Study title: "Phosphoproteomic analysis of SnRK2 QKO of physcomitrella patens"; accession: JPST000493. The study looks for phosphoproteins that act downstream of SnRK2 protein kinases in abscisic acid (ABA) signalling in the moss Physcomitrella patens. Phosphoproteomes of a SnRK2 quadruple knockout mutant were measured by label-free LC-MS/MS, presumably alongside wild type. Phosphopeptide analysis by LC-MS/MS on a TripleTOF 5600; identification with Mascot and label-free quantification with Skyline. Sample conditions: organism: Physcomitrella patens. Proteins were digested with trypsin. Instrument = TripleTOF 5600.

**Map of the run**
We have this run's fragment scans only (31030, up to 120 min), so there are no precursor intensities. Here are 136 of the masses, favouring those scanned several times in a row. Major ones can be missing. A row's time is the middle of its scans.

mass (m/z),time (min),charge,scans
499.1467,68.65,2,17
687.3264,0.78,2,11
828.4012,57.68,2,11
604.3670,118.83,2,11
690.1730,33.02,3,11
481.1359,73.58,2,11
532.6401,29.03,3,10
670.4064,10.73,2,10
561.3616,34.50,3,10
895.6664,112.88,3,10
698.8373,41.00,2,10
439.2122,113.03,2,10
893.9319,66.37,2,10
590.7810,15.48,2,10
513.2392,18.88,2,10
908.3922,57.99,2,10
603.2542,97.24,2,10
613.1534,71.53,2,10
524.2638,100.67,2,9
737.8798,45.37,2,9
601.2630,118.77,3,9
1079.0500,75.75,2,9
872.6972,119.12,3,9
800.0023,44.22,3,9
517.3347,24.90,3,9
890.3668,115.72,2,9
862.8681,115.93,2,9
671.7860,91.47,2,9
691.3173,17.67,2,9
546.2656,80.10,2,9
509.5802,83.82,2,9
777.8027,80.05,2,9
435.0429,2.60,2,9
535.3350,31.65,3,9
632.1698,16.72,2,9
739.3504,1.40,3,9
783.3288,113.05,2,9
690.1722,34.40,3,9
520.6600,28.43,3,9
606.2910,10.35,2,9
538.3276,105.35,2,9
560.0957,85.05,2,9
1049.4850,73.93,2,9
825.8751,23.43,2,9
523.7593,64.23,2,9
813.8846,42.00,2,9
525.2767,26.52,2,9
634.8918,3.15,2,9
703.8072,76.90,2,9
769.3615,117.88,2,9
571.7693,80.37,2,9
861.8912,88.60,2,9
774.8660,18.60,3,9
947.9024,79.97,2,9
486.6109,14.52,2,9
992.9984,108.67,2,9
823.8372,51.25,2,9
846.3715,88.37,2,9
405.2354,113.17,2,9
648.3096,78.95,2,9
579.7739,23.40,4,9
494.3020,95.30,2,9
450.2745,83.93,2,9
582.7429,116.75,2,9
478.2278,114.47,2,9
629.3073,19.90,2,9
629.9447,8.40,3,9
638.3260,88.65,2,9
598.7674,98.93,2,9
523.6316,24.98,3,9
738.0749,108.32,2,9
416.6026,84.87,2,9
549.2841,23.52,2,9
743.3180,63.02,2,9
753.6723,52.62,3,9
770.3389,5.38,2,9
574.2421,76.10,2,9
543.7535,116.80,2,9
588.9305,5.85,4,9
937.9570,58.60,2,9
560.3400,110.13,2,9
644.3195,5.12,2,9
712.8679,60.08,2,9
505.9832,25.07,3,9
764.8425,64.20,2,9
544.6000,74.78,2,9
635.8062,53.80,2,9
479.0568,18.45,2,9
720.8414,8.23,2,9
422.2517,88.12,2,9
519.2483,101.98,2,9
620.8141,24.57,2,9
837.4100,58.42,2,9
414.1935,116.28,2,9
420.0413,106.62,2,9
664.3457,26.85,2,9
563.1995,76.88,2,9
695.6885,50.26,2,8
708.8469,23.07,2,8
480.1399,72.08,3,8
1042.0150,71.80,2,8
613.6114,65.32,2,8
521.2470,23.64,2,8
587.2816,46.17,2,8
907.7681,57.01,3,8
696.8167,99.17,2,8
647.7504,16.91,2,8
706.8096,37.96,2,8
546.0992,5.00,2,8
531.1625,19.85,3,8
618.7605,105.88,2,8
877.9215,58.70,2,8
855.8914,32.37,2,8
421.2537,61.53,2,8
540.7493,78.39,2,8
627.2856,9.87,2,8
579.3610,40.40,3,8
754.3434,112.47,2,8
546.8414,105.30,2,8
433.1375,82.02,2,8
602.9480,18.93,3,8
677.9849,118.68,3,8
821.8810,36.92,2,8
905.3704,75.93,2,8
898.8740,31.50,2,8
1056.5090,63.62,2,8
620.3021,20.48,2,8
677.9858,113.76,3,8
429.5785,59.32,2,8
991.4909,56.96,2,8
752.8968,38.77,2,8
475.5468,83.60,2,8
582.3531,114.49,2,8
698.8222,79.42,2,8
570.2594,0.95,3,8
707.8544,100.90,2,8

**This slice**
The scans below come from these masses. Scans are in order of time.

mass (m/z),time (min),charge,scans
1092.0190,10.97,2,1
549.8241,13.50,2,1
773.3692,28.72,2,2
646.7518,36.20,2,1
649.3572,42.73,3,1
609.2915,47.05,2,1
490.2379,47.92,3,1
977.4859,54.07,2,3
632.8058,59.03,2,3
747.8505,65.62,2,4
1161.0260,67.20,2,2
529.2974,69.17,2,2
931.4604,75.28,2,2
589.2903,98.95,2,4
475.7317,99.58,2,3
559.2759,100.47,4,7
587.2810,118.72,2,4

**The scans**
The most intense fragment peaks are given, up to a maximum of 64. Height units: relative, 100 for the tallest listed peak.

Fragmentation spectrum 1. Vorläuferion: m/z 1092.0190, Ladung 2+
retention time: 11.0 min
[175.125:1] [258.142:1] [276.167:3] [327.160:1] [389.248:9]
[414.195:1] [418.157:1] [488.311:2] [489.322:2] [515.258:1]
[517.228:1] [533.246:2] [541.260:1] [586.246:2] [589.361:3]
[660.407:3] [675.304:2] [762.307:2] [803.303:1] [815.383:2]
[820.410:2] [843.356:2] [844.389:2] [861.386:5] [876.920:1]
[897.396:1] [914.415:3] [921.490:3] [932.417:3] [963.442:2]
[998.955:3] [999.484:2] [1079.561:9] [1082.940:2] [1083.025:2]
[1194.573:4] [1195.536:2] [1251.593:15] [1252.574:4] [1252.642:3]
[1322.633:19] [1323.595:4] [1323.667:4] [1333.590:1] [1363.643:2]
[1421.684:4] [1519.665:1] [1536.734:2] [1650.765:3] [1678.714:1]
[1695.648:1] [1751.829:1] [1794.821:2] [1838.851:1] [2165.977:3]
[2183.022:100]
Interpretation: SVASSTNDVAGDGTTC(+57.02)ATVLTR [99%]
Interpreted peaks:
[175.125:1][none] [258.142:1][b3] [276.167:3][y2] [327.160:1][b4-H2O] [389.248:9][y3]
[414.195:1][b5-H2O] [418.157:1][STND internal] [488.311:2][y4] [489.322:2][none] [515.258:1][none]
[517.228:1][none] [533.246:2][b6] [541.260:1][none] [586.246:2][none] [589.361:3][y5]
[660.407:3][y6] [675.304:2][none] [762.307:2][none] [803.303:1][none] [815.383:2][none]
[820.410:2][none] [843.356:2][none] [844.389:2][none] [861.386:5][b9] [876.920:1][none]
[897.396:1][none] [914.415:3][b10-H2O] [921.490:3][y8] [932.417:3][b10] [963.442:2][y19(2+)]
[998.955:3][y20(2+)] [999.484:2][none] [1079.561:9][y10] [1082.940:2][none] [1083.025:2][precursor-H2O(2+)]
[1194.573:4][y11] [1195.536:2][none] [1251.593:15][y12] [1252.574:4][none] [1252.642:3][none]
[1322.633:19][y13] [1323.595:4][none] [1323.667:4][none] [1333.590:1][none] [1363.643:2][none]
[1421.684:4][y14] [1519.665:1][none] [1536.734:2][y15] [1650.765:3][y16] [1678.714:1][b18-NH3]
[1695.648:1][none] [1751.829:1][y17] [1794.821:2][none] [1838.851:1][y18] [2165.977:3][none]
[2183.022:100][precursor]

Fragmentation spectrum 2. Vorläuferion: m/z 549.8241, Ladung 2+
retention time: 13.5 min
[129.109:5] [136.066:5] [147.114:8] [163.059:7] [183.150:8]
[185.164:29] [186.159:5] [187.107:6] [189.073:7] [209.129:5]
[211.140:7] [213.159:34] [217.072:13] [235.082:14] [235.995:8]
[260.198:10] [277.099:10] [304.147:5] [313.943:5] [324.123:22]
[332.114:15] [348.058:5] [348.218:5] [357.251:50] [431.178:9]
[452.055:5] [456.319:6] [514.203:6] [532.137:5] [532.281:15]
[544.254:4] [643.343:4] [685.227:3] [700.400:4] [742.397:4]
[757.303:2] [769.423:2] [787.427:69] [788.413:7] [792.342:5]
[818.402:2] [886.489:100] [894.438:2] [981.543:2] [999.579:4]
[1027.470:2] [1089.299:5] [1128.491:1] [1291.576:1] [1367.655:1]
Interpretation: VLVSEDVPIK [99%]
Interpreted peaks:
[129.109:5][none] [136.066:5][none] [147.114:8][y1] [163.059:7][none] [183.150:8][none]
[185.164:29][a2] [186.159:5][none] [187.107:6][VS internal] [189.073:7][none] [209.129:5][none]
[211.140:7][none] [213.159:34][b2] [217.072:13][none] [235.082:14][none] [235.995:8][none]
[260.198:10][y2] [277.099:10][none] [304.147:5][none] [313.943:5][none] [324.123:22][none]
[332.114:15][none] [348.058:5][none] [348.218:5][none] [357.251:50][y3] [431.178:9][VSED internal]
[452.055:5][none] [456.319:6][y4] [514.203:6][none] [532.137:5][none] [532.281:15][none]
[544.254:4][none] [643.343:4][none] [685.227:3][none] [700.400:4][y6] [742.397:4][b7]
[757.303:2][none] [769.423:2][y7-H2O] [787.427:69][y7] [788.413:7][none] [792.342:5][none]
[818.402:2][none] [886.489:100][y8] [894.438:2][none] [981.543:2][y9-H2O] [999.579:4][y9]
[1027.470:2][none] [1089.299:5][none] [1128.491:1][none] [1291.576:1][none] [1367.655:1][none]

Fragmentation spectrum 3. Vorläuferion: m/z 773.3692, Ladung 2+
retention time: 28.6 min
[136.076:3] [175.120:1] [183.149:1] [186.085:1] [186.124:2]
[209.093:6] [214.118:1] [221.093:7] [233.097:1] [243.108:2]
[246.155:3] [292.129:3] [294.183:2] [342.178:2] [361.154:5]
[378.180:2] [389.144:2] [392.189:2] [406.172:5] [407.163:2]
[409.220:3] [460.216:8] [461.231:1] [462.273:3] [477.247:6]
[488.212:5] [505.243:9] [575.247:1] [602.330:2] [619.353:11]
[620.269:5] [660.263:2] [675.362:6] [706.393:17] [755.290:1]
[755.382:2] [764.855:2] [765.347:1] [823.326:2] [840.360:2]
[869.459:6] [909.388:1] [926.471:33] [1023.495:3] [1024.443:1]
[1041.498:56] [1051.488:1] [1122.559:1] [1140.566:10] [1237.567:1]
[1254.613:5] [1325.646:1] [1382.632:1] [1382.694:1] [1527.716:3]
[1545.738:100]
Interpretation: YGANVDGYSPIYAR [99%]
Interpreted peaks:
[136.076:3][Imm-Y] [175.120:1][y1] [183.149:1][none] [186.085:1][none] [186.124:2][NV-CO internal]
[209.093:6][none] [214.118:1][NV internal] [221.093:7][b2] [233.097:1][none] [243.108:2][GAN internal]
[246.155:3][y2] [292.129:3][b3] [294.183:2][none] [342.178:2][GANV internal] [361.154:5][none]
[378.180:2][a4] [389.144:2][b4-NH3] [392.189:2][y3-NH3] [406.172:5][b4] [407.163:2][none]
[409.220:3][y3] [460.216:8][none] [461.231:1][none] [462.273:3][none] [477.247:6][a5]
[488.212:5][b5-NH3] [505.243:9][b5] [575.247:1][none] [602.330:2][y5-NH3] [619.353:11][y5]
[620.269:5][b6] [660.263:2][b7-NH3] [675.362:6][none] [706.393:17][y6] [755.290:1][none]
[755.382:2][none] [764.855:2][precursor-NH3(2+)] [765.347:1][none] [823.326:2][b8-NH3] [840.360:2][b8]
[869.459:6][y7] [909.388:1][b9-H2O] [926.471:33][y8] [1023.495:3][y9-H2O] [1024.443:1][b10]
[1041.498:56][y9] [1051.488:1][none] [1122.559:1][y10-H2O] [1140.566:10][y10] [1237.567:1][y11-NH3]
[1254.613:5][y11] [1325.646:1][y12] [1382.632:1][none] [1382.694:1][y13] [1527.716:3][none]
[1545.738:100][precursor]

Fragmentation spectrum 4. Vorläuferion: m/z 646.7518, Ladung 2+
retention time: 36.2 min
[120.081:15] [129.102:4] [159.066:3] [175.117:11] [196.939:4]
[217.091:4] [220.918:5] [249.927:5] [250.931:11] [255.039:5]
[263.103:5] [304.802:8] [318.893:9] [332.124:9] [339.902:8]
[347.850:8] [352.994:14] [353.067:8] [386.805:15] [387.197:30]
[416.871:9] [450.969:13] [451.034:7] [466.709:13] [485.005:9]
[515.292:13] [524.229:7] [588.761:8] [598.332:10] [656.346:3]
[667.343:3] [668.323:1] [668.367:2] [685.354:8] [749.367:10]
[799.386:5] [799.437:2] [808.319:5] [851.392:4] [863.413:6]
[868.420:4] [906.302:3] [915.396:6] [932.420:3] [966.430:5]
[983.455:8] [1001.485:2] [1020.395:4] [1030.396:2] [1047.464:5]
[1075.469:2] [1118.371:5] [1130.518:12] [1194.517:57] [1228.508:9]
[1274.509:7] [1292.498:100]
Interpretation: FDS(+79.97)NSM(+15.99)KPDR [99%]
Interpreted peaks:
[120.081:15][Imm-F] [129.102:4][none] [159.066:3][none] [175.117:11][y1] [196.939:4][none]
[217.091:4][none] [220.918:5][none] [249.927:5][none] [250.931:11][none] [255.039:5][none]
[263.103:5][b2] [304.802:8][none] [318.893:9][none] [332.124:9][b3-H3PO4] [339.902:8][none]
[347.850:8][none] [352.994:14][none] [353.067:8][none] [386.805:15][none] [387.197:30][y3]
[416.871:9][none] [450.969:13][none] [451.034:7][none] [466.709:13][y8-H3PO4(2+)] [485.005:9][none]
[515.292:13][y4] [524.229:7][y9-H3PO4(2+)] [588.761:8][none] [598.332:10][y5-CH4SO] [656.346:3][none]
[667.343:3][none] [668.323:1][none] [668.367:2][none] [685.354:8][none] [749.367:10][y6]
[799.386:5][none] [799.437:2][none] [808.319:5][b7-H3PO4] [851.392:4][none] [863.413:6][y7]
[868.420:4][none] [906.302:3][b7] [915.396:6][none] [932.420:3][y8-H3PO4] [966.430:5][none]
[983.455:8][none] [1001.485:2][none] [1020.395:4][b9-H3PO4] [1030.396:2][y8] [1047.464:5][y9-H3PO4]
[1075.469:2][none] [1118.371:5][b9] [1130.518:12][none] [1194.517:57][none] [1228.508:9][none]
[1274.509:7][none] [1292.498:100][precursor]

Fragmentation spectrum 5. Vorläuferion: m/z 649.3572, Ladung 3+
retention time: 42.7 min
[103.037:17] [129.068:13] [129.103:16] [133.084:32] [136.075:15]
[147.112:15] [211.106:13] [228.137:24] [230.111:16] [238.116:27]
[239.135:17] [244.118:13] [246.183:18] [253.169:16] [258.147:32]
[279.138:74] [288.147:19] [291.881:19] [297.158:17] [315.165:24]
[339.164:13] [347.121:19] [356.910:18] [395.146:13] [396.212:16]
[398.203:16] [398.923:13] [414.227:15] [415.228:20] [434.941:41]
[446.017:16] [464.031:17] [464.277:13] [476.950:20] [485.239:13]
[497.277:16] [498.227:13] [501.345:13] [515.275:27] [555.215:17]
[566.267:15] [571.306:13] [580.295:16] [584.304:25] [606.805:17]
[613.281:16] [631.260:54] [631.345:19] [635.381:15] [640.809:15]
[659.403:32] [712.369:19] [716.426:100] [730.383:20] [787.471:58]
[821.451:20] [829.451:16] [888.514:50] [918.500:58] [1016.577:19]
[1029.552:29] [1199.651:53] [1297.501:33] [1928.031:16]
Interpretation: VQSVTSQVTQTAGSAVGVVK [99%]
Interpreted peaks:
[103.037:17][none] [129.068:13][none] [129.103:16][y1-H2O] [133.084:32][none] [136.075:15][none]
[147.112:15][y1] [211.106:13][b2-NH3] [228.137:24][b2] [230.111:16][TAG internal] [238.116:27][none]
[239.135:17][none] [244.118:13][none] [246.183:18][y2] [253.169:16][none] [258.147:32][SAV internal]
[279.138:74][none] [288.147:19][none] [291.881:19][none] [297.158:17][b3-H2O] [315.165:24][b3]
[339.164:13][none] [347.121:19][none] [356.910:18][none] [395.146:13][none] [396.212:16][none]
[398.203:16][none] [398.923:13][none] [414.227:15][b4] [415.228:20][none] [434.941:41][none]
[446.017:16][none] [464.031:17][none] [464.277:13][none] [476.950:20][none] [485.239:13][none]
[497.277:16][b5-H2O] [498.227:13][none] [501.345:13][y5] [515.275:27][b5] [555.215:17][none]
[566.267:15][none] [571.306:13][none] [580.295:16][none] [584.304:25][b6-H2O] [606.805:17][none]
[613.281:16][none] [631.260:54][none] [631.345:19][none] [635.381:15][none] [640.809:15][none]
[659.403:32][y7] [712.369:19][b7-H2O] [716.426:100][y8] [730.383:20][b7] [787.471:58][y9]
[821.451:20][none] [829.451:16][b8] [888.514:50][y10] [918.500:58][none] [1016.577:19][y11]
[1029.552:29][none] [1199.651:53][y13-NH3] [1297.501:33][none] [1928.031:16][none]

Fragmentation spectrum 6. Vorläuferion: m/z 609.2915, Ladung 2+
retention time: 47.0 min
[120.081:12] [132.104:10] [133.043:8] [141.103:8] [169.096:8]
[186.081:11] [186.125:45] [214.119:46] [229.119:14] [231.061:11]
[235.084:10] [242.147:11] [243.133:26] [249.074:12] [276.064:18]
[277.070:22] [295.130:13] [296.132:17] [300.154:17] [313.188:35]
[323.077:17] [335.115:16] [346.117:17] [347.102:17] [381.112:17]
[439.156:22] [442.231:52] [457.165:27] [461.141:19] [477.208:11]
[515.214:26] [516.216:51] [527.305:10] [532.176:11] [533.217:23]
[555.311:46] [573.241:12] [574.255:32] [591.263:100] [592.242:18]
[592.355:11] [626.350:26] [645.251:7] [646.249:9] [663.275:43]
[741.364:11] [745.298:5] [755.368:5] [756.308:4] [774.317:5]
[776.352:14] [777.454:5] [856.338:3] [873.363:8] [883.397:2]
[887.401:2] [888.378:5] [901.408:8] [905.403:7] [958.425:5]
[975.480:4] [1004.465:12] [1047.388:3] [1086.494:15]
Interpretation: NVVEIADC(+57.02)GQL [90%]
Interpreted peaks:
[120.081:12][none] [132.104:10][y1] [133.043:8][Imm-C(cam)] [141.103:8][none] [169.096:8][none]
[186.081:11][none] [186.125:45][a2] [214.119:46][b2] [229.119:14][VE internal] [231.061:11][none]
[235.084:10][none] [242.147:11][y2-H2O] [243.133:26][y2-NH3] [249.074:12][none] [276.064:18][DC(+57.02) internal]
[277.070:22][none] [295.130:13][none] [296.132:17][none] [300.154:17][y3-NH3] [313.188:35][b3]
[323.077:17][none] [335.115:16][none] [346.117:17][C(+57.02)GQ internal] [347.102:17][ADC(+57.02) internal] [381.112:17][none]
[439.156:22][none] [442.231:52][b4] [457.165:27][none] [461.141:19][DC(+57.02)GQ internal] [477.208:11][y4]
[515.214:26][none] [516.216:51][none] [527.305:10][none] [532.176:11][none] [533.217:23][none]
[555.311:46][b5] [573.241:12][none] [574.255:32][none] [591.263:100][none] [592.242:18][y5]
[592.355:11][none] [626.350:26][b6] [645.251:7][none] [646.249:9][y6-NH3] [663.275:43][y6]
[741.364:11][b7] [745.298:5][none] [755.368:5][none] [756.308:4][none] [774.317:5][none]
[776.352:14][y7] [777.454:5][none] [856.338:3][none] [873.363:8][none] [883.397:2][b8-H2O]
[887.401:2][y8-H2O] [888.378:5][y8-NH3] [901.408:8][b8] [905.403:7][y8] [958.425:5][b9]
[975.480:4][none] [1004.465:12][y9] [1047.388:3][none] [1086.494:15][b10]

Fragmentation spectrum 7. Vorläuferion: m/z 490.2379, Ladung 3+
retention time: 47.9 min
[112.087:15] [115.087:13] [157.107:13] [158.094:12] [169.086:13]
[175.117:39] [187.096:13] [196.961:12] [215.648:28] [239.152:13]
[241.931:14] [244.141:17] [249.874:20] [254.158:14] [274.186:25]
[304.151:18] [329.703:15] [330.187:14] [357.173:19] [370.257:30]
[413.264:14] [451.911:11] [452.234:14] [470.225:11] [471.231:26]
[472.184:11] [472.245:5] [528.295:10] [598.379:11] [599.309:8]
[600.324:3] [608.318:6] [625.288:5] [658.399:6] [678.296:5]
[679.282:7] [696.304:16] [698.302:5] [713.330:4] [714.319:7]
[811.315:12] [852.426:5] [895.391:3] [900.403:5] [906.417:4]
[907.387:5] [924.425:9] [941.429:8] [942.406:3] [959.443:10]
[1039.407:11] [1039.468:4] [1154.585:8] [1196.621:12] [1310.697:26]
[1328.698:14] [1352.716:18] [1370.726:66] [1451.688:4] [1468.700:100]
Interpretation: unassigned

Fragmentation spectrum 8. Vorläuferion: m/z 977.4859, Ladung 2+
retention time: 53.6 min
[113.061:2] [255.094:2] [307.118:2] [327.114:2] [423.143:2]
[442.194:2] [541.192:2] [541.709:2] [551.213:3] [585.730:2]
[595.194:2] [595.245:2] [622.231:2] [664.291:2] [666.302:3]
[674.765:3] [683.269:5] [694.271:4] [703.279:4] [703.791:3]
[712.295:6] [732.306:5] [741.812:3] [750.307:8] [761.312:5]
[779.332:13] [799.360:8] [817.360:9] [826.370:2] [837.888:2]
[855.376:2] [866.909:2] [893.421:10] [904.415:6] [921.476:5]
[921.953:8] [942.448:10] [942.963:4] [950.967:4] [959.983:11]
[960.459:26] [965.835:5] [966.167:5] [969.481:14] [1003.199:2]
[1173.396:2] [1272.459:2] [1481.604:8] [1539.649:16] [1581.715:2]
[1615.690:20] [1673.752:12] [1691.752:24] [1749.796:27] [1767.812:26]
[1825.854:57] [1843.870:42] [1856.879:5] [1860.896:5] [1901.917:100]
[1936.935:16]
Interpretation: no confident match

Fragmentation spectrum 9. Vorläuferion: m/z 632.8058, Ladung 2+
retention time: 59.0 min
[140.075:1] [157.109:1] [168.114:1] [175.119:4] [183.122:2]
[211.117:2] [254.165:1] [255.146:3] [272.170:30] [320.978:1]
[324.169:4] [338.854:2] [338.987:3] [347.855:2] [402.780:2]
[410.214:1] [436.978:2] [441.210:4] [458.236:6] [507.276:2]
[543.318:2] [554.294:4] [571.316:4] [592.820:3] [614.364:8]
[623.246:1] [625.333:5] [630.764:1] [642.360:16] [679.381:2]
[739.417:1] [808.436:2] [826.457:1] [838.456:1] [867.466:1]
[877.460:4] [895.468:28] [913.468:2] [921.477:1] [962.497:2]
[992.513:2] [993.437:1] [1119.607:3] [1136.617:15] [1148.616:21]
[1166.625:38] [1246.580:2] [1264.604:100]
Interpretation: RATELAPSS(+79.97)PR [90%]; RATELAPS(+79.97)SPR [10%]
Interpreted peaks for the first candidate:
[140.075:1][none] [157.109:1][y1-H2O] [168.114:1][none] [175.119:4][y1] [183.122:2][none]
[211.117:2][b2-NH3] [254.165:1][none] [255.146:3][y2-NH3] [272.170:30][y2] [320.978:1][none]
[324.169:4][none] [338.854:2][none] [338.987:3][none] [347.855:2][none] [402.780:2][none]
[410.214:1][none] [436.978:2][none] [441.210:4][b4-NH3] [458.236:6][b4] [507.276:2][none]
[543.318:2][none] [554.294:4][b5-NH3] [571.316:4][b5] [592.820:3][none] [614.364:8][a6]
[623.246:1][y5] [625.333:5][b6-NH3] [630.764:1][none] [642.360:16][b6] [679.381:2][none]
[739.417:1][b7] [808.436:2][b8-H2O] [826.457:1][b8] [838.456:1][y8-H3PO4] [867.466:1][none]
[877.460:4][none] [895.468:28][b9-H3PO4] [913.468:2][none] [921.477:1][none] [962.497:2][none]
[992.513:2][b10-H3PO4] [993.437:1][b9] [1119.607:3][none] [1136.617:15][none] [1148.616:21][none]
[1166.625:38][none] [1246.580:2][none] [1264.604:100][precursor]

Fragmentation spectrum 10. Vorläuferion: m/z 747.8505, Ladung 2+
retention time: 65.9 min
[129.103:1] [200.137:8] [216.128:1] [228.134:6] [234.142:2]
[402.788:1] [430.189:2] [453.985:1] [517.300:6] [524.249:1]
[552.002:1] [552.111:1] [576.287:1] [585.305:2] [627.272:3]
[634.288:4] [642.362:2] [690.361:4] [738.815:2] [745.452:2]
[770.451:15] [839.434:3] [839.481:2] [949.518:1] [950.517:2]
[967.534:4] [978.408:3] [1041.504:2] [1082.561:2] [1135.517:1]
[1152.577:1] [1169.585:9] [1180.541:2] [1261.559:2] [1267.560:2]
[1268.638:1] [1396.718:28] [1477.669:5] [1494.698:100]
Interpretation: NLSDQS(+79.97)PRPSVSK [99%]
Interpreted peaks:
[129.103:1][y1-H2O] [200.137:8][a2] [216.128:1][none] [228.134:6][b2] [234.142:2][y2]
[402.788:1][none] [430.189:2][b4] [453.985:1][none] [517.300:6][y5] [524.249:1][y9-H2O(2+)]
[552.002:1][none] [552.111:1][none] [576.287:1][none] [585.305:2][y11-H3PO4(2+)] [627.272:3][b6-H3PO4]
[634.288:4][y11(2+)] [642.362:2][none] [690.361:4][none] [738.815:2][none] [745.452:2][none]
[770.451:15][y7] [839.434:3][none] [839.481:2][y8-H3PO4] [949.518:1][none] [950.517:2][none]
[967.534:4][y9-H3PO4] [978.408:3][b8] [1041.504:2][none] [1082.561:2][y10-H3PO4] [1135.517:1][none]
[1152.577:1][none] [1169.585:9][y11-H3PO4] [1180.541:2][y10] [1261.559:2][b11] [1267.560:2][y11]
[1268.638:1][none] [1396.718:28][none] [1477.669:5][none] [1494.698:100][precursor]

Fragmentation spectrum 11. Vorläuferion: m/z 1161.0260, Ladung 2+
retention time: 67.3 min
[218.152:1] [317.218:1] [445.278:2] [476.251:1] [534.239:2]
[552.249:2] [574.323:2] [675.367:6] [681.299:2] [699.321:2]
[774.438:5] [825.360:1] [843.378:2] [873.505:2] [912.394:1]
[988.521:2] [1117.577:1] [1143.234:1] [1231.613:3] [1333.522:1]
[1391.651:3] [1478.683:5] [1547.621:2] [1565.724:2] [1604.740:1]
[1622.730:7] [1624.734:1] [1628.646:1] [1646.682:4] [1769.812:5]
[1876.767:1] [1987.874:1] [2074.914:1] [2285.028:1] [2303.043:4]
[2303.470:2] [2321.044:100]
Interpretation: VFSSMFGSSC(+57.02)NEDVVTEQVAK [99%]
Interpreted peaks:
[218.152:1][y2] [317.218:1][y3] [445.278:2][y4] [476.251:1][none] [534.239:2][b5-H2O]
[552.249:2][b5] [574.323:2][y5] [675.367:6][y6] [681.299:2][b6-H2O] [699.321:2][b6]
[774.438:5][y7] [825.360:1][b8-H2O] [843.378:2][b8] [873.505:2][y8] [912.394:1][b9-H2O]
[988.521:2][y9] [1117.577:1][y10] [1143.234:1][none] [1231.613:3][y11] [1333.522:1][b12]
[1391.651:3][y12] [1478.683:5][y13] [1547.621:2][b14] [1565.724:2][y14] [1604.740:1][y15-H2O]
[1622.730:7][y15] [1624.734:1][none] [1628.646:1][b15-H2O] [1646.682:4][b15] [1769.812:5][y16]
[1876.767:1][b17] [1987.874:1][y18] [2074.914:1][y19] [2285.028:1][none] [2303.043:4][none]
[2303.470:2][none] [2321.044:100][precursor]

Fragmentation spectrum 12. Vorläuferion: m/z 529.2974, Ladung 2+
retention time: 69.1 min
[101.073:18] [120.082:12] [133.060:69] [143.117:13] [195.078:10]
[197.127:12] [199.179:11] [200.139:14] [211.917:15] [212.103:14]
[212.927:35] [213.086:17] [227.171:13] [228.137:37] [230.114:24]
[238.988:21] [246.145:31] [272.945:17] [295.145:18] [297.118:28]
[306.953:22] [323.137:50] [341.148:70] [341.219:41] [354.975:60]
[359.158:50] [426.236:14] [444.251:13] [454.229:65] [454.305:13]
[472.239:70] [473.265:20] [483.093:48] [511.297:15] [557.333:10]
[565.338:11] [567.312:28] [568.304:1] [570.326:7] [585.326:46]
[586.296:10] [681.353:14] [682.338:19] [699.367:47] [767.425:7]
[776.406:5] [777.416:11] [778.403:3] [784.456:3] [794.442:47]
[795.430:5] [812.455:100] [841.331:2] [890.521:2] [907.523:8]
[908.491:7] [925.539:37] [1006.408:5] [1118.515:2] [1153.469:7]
Interpretation: ETQLINIIN [99%]
Interpreted peaks:
[101.073:18][none] [120.082:12][none] [133.060:69][y1] [143.117:13][none] [195.078:10][none]
[197.127:12][none] [199.179:11][none] [200.139:14][none] [211.917:15][none] [212.103:14][TQ-H2O internal]
[212.927:35][none] [213.086:17][b2-H2O] [227.171:13][none] [228.137:37][y2-H2O] [230.114:24][TQ internal]
[238.988:21][none] [246.145:31][y2] [272.945:17][none] [295.145:18][none] [297.118:28][none]
[306.953:22][none] [323.137:50][none] [341.148:70][b3-H2O] [341.219:41][y3-H2O] [354.975:60][none]
[359.158:50][b3] [426.236:14][none] [444.251:13][none] [454.229:65][b4-H2O] [454.305:13][LINI internal]
[472.239:70][b4] [473.265:20][y4] [483.093:48][none] [511.297:15][none] [557.333:10][a5]
[565.338:11][none] [567.312:28][b5-H2O] [568.304:1][b5-NH3] [570.326:7][none] [585.326:46][b5]
[586.296:10][none] [681.353:14][b6-H2O] [682.338:19][b6-NH3] [699.367:47][b6] [767.425:7][none]
[776.406:5][none] [777.416:11][none] [778.403:3][none] [784.456:3][a7] [794.442:47][b7-H2O]
[795.430:5][b7-NH3] [812.455:100][b7] [841.331:2][none] [890.521:2][none] [907.523:8][b8-H2O]
[908.491:7][none] [925.539:37][b8] [1006.408:5][none] [1118.515:2][none] [1153.469:7][none]

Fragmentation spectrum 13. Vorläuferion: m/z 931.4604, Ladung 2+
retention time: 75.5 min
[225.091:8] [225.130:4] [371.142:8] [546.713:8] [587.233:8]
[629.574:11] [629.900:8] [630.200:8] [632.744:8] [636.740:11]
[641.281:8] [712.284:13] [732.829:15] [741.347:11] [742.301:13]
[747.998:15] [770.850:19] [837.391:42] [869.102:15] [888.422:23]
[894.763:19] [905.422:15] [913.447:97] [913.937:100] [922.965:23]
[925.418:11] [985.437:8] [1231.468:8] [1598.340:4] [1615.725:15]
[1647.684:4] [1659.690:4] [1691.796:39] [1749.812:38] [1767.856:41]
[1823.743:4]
Interpretation: no confident match

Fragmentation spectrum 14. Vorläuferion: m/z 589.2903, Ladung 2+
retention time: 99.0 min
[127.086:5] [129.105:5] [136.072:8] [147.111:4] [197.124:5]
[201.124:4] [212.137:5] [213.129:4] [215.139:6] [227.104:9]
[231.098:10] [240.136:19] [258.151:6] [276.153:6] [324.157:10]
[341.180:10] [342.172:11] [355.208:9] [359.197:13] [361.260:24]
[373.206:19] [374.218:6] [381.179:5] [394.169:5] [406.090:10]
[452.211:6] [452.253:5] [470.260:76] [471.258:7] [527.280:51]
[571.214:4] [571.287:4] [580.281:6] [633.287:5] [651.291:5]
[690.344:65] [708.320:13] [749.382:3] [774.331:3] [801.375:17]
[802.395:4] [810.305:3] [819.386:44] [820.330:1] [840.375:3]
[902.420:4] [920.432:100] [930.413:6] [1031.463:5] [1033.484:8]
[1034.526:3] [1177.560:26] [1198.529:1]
Interpretation: GSITEYGPPEK [99%]
Interpreted peaks:
[127.086:5][none] [129.105:5][none] [136.072:8][none] [147.111:4][y1] [197.124:5][none]
[201.124:4][SI internal] [212.137:5][none] [213.129:4][none] [215.139:6][IT internal] [227.104:9][PE internal]
[231.098:10][TE internal] [240.136:19][b3-H2O] [258.151:6][none] [276.153:6][y2] [324.157:10][none]
[341.180:10][b4-H2O] [342.172:11][none] [355.208:9][none] [359.197:13][b4] [361.260:24][none]
[373.206:19][y3] [374.218:6][none] [381.179:5][none] [394.169:5][none] [406.090:10][none]
[452.211:6][y8-NH3(2+)] [452.253:5][y4-H2O] [470.260:76][y4] [471.258:7][none] [527.280:51][y5]
[571.214:4][none] [571.287:4][none] [580.281:6][precursor-H2O(2+)] [633.287:5][b6-H2O] [651.291:5][b6]
[690.344:65][y6] [708.320:13][b7] [749.382:3][none] [774.331:3][none] [801.375:17][y7-H2O]
[802.395:4][none] [810.305:3][none] [819.386:44][y7] [820.330:1][none] [840.375:3][none]
[902.420:4][b9] [920.432:100][y8] [930.413:6][none] [1031.463:5][b10] [1033.484:8][none]
[1034.526:3][none] [1177.560:26][none] [1198.529:1][none]

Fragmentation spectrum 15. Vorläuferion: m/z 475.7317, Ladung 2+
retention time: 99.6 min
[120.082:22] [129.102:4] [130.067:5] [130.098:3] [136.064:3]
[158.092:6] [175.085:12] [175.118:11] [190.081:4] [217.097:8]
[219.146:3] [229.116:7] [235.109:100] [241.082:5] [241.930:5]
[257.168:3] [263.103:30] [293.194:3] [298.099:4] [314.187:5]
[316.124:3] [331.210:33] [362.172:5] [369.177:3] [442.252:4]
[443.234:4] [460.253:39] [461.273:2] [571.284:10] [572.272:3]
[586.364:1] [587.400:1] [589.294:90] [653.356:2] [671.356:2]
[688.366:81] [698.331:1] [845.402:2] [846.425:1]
Interpretation: DFVEEGVR [99%]
Interpreted peaks:
[120.082:22][Imm-F] [129.102:4][none] [130.067:5][none] [130.098:3][none] [136.064:3][none]
[158.092:6][y1-NH3] [175.085:12][none] [175.118:11][y1] [190.081:4][none] [217.097:8][none]
[219.146:3][none] [229.116:7][none] [235.109:100][a2] [241.082:5][none] [241.930:5][none]
[257.168:3][none] [263.103:30][b2] [293.194:3][none] [298.099:4][none] [314.187:5][none]
[316.124:3][none] [331.210:33][y3] [362.172:5][b3] [369.177:3][none] [442.252:4][none]
[443.234:4][none] [460.253:39][y4] [461.273:2][none] [571.284:10][y5-H2O] [572.272:3][y5-NH3]
[586.364:1][none] [587.400:1][none] [589.294:90][y5] [653.356:2][none] [671.356:2][none]
[688.366:81][y6] [698.331:1][none] [845.402:2][none] [846.425:1][none]

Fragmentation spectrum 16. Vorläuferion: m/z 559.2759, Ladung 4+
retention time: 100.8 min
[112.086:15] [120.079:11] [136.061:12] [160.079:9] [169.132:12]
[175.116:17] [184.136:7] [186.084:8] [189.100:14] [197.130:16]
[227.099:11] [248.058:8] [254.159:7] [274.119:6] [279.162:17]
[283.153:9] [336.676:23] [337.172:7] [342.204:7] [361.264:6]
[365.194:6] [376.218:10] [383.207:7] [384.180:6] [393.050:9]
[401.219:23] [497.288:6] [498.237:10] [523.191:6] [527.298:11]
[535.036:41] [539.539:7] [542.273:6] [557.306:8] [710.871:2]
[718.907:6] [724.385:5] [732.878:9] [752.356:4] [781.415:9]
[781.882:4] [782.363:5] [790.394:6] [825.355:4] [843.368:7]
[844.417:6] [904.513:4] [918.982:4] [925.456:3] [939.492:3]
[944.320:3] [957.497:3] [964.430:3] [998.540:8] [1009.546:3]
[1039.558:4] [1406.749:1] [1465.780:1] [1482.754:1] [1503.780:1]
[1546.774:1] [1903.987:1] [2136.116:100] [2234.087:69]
Interpretation: S(+79.97)FGQRPVIGGRPTEDRPER [75%]; SFGQRPVIGGRPT(+79.97)EDRPER [10%]
Interpreted peaks for the first candidate:
[112.086:15][Imm-R-NH3] [120.079:11][Imm-F] [136.061:12][none] [160.079:9][none] [169.132:12][none]
[175.116:17][y1] [184.136:7][none] [186.084:8][none] [189.100:14][none] [197.130:16][none]
[227.099:11][none] [248.058:8][none] [254.159:7][none] [274.119:6][b3-H3PO4] [279.162:17][y4(2+)]
[283.153:9][none] [336.676:23][y5(2+)] [337.172:7][none] [342.204:7][none] [361.264:6][none]
[365.194:6][none] [376.218:10][none] [383.207:7][y3-H2O] [384.180:6][y3-NH3] [393.050:9][none]
[401.219:23][y3] [497.288:6][none] [498.237:10][none] [523.191:6][none] [527.298:11][none]
[535.036:41][none] [539.539:7][none] [542.273:6][none] [557.306:8][y4] [710.871:2][none]
[718.907:6][none] [724.385:5][none] [732.878:9][b14-H3PO4(2+)] [752.356:4][none] [781.415:9][y14-NH3(2+)]
[781.882:4][b14(2+)] [782.363:5][none] [790.394:6][b15-H3PO4(2+)] [825.355:4][none] [843.368:7][none]
[844.417:6][none] [904.513:4][none] [918.982:4][none] [925.456:3][none] [939.492:3][none]
[944.320:3][none] [957.497:3][none] [964.430:3][none] [998.540:8][none] [1009.546:3][none]
[1039.558:4][none] [1406.749:1][none] [1465.780:1][none] [1482.754:1][none] [1503.780:1][none]
[1546.774:1][none] [1903.987:1][none] [2136.116:100][none] [2234.087:69][precursor]

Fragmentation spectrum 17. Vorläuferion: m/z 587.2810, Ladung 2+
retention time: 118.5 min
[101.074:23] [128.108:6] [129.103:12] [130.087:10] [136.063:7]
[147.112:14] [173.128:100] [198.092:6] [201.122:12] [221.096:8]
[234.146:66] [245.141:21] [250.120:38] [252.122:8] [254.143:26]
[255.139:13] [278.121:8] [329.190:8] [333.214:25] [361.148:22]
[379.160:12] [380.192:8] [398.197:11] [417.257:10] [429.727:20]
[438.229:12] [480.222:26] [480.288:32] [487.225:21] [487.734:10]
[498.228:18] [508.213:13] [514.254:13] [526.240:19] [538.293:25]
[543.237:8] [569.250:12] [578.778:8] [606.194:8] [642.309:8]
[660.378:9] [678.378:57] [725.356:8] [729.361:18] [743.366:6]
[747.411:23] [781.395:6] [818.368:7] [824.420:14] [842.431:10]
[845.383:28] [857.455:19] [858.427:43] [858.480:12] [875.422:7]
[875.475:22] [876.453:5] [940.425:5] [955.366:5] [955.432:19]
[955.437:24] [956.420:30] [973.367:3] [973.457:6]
Interpretation: SLQS(+79.97)PTFVSK [99%]
Interpreted peaks:
[101.074:23][none] [128.108:6][none] [129.103:12][y1-H2O] [130.087:10][y1-NH3] [136.063:7][none]
[147.112:14][y1] [173.128:100][a2] [198.092:6][none] [201.122:12][b2] [221.096:8][none]
[234.146:66][y2] [245.141:21][none] [250.120:38][none] [252.122:8][none] [254.143:26][none]
[255.139:13][none] [278.121:8][none] [329.190:8][none] [333.214:25][y3] [361.148:22][none]
[379.160:12][none] [380.192:8][none] [398.197:11][b4-H3PO4] [417.257:10][none] [429.727:20][none]
[438.229:12][y8-H3PO4(2+)] [480.222:26][none] [480.288:32][y4] [487.225:21][y8(2+)] [487.734:10][none]
[498.228:18][none] [508.213:13][none] [514.254:13][none] [526.240:19][none] [538.293:25][precursor-H3PO4(2+)]
[543.237:8][none] [569.250:12][none] [578.778:8][precursor-NH3(2+)] [606.194:8][none] [642.309:8][none]
[660.378:9][y6-H2O] [678.378:57][y6] [725.356:8][none] [729.361:18][none] [743.366:6][b7-H3PO4]
[747.411:23][y7-H3PO4] [781.395:6][none] [818.368:7][none] [824.420:14][none] [842.431:10][b8-H3PO4]
[845.383:28][y7] [857.455:19][none] [858.427:43][none] [858.480:12][none] [875.422:7][none]
[875.475:22][y8-H3PO4] [876.453:5][none] [940.425:5][b8] [955.366:5][none] [955.432:19][y8-H2O]
[955.437:24][none] [956.420:30][y8-NH3] [973.367:3][none] [973.457:6][y8]

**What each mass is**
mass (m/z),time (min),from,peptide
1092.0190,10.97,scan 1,SVASSTNDVAGDGTTC(+57.02)ATVLTR
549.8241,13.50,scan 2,VLVSEDVPIK
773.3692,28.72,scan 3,YGANVDGYSPIYAR
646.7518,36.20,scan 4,FDS(+79.97)NSM(+15.99)KPDR
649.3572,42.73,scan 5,VQSVTSQVTQTAGSAVGVVK
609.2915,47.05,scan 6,NVVEIADC(+57.02)GQL
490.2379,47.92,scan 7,unlabelled
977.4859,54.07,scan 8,unlabelled
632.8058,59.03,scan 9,RATELAPSS(+79.97)PR (site uncertain)
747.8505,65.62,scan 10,NLSDQS(+79.97)PRPSVSK
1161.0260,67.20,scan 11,VFSSMFGSSC(+57.02)NEDVVTEQVAK
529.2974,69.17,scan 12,ETQLINIIN
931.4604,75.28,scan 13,unlabelled
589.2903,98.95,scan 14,GSITEYGPPEK
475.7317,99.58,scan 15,DFVEEGVR
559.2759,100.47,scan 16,S(+79.97)FGQRPVIGGRPTEDRPER (site uncertain)
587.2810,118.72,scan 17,SLQS(+79.97)PTFVSK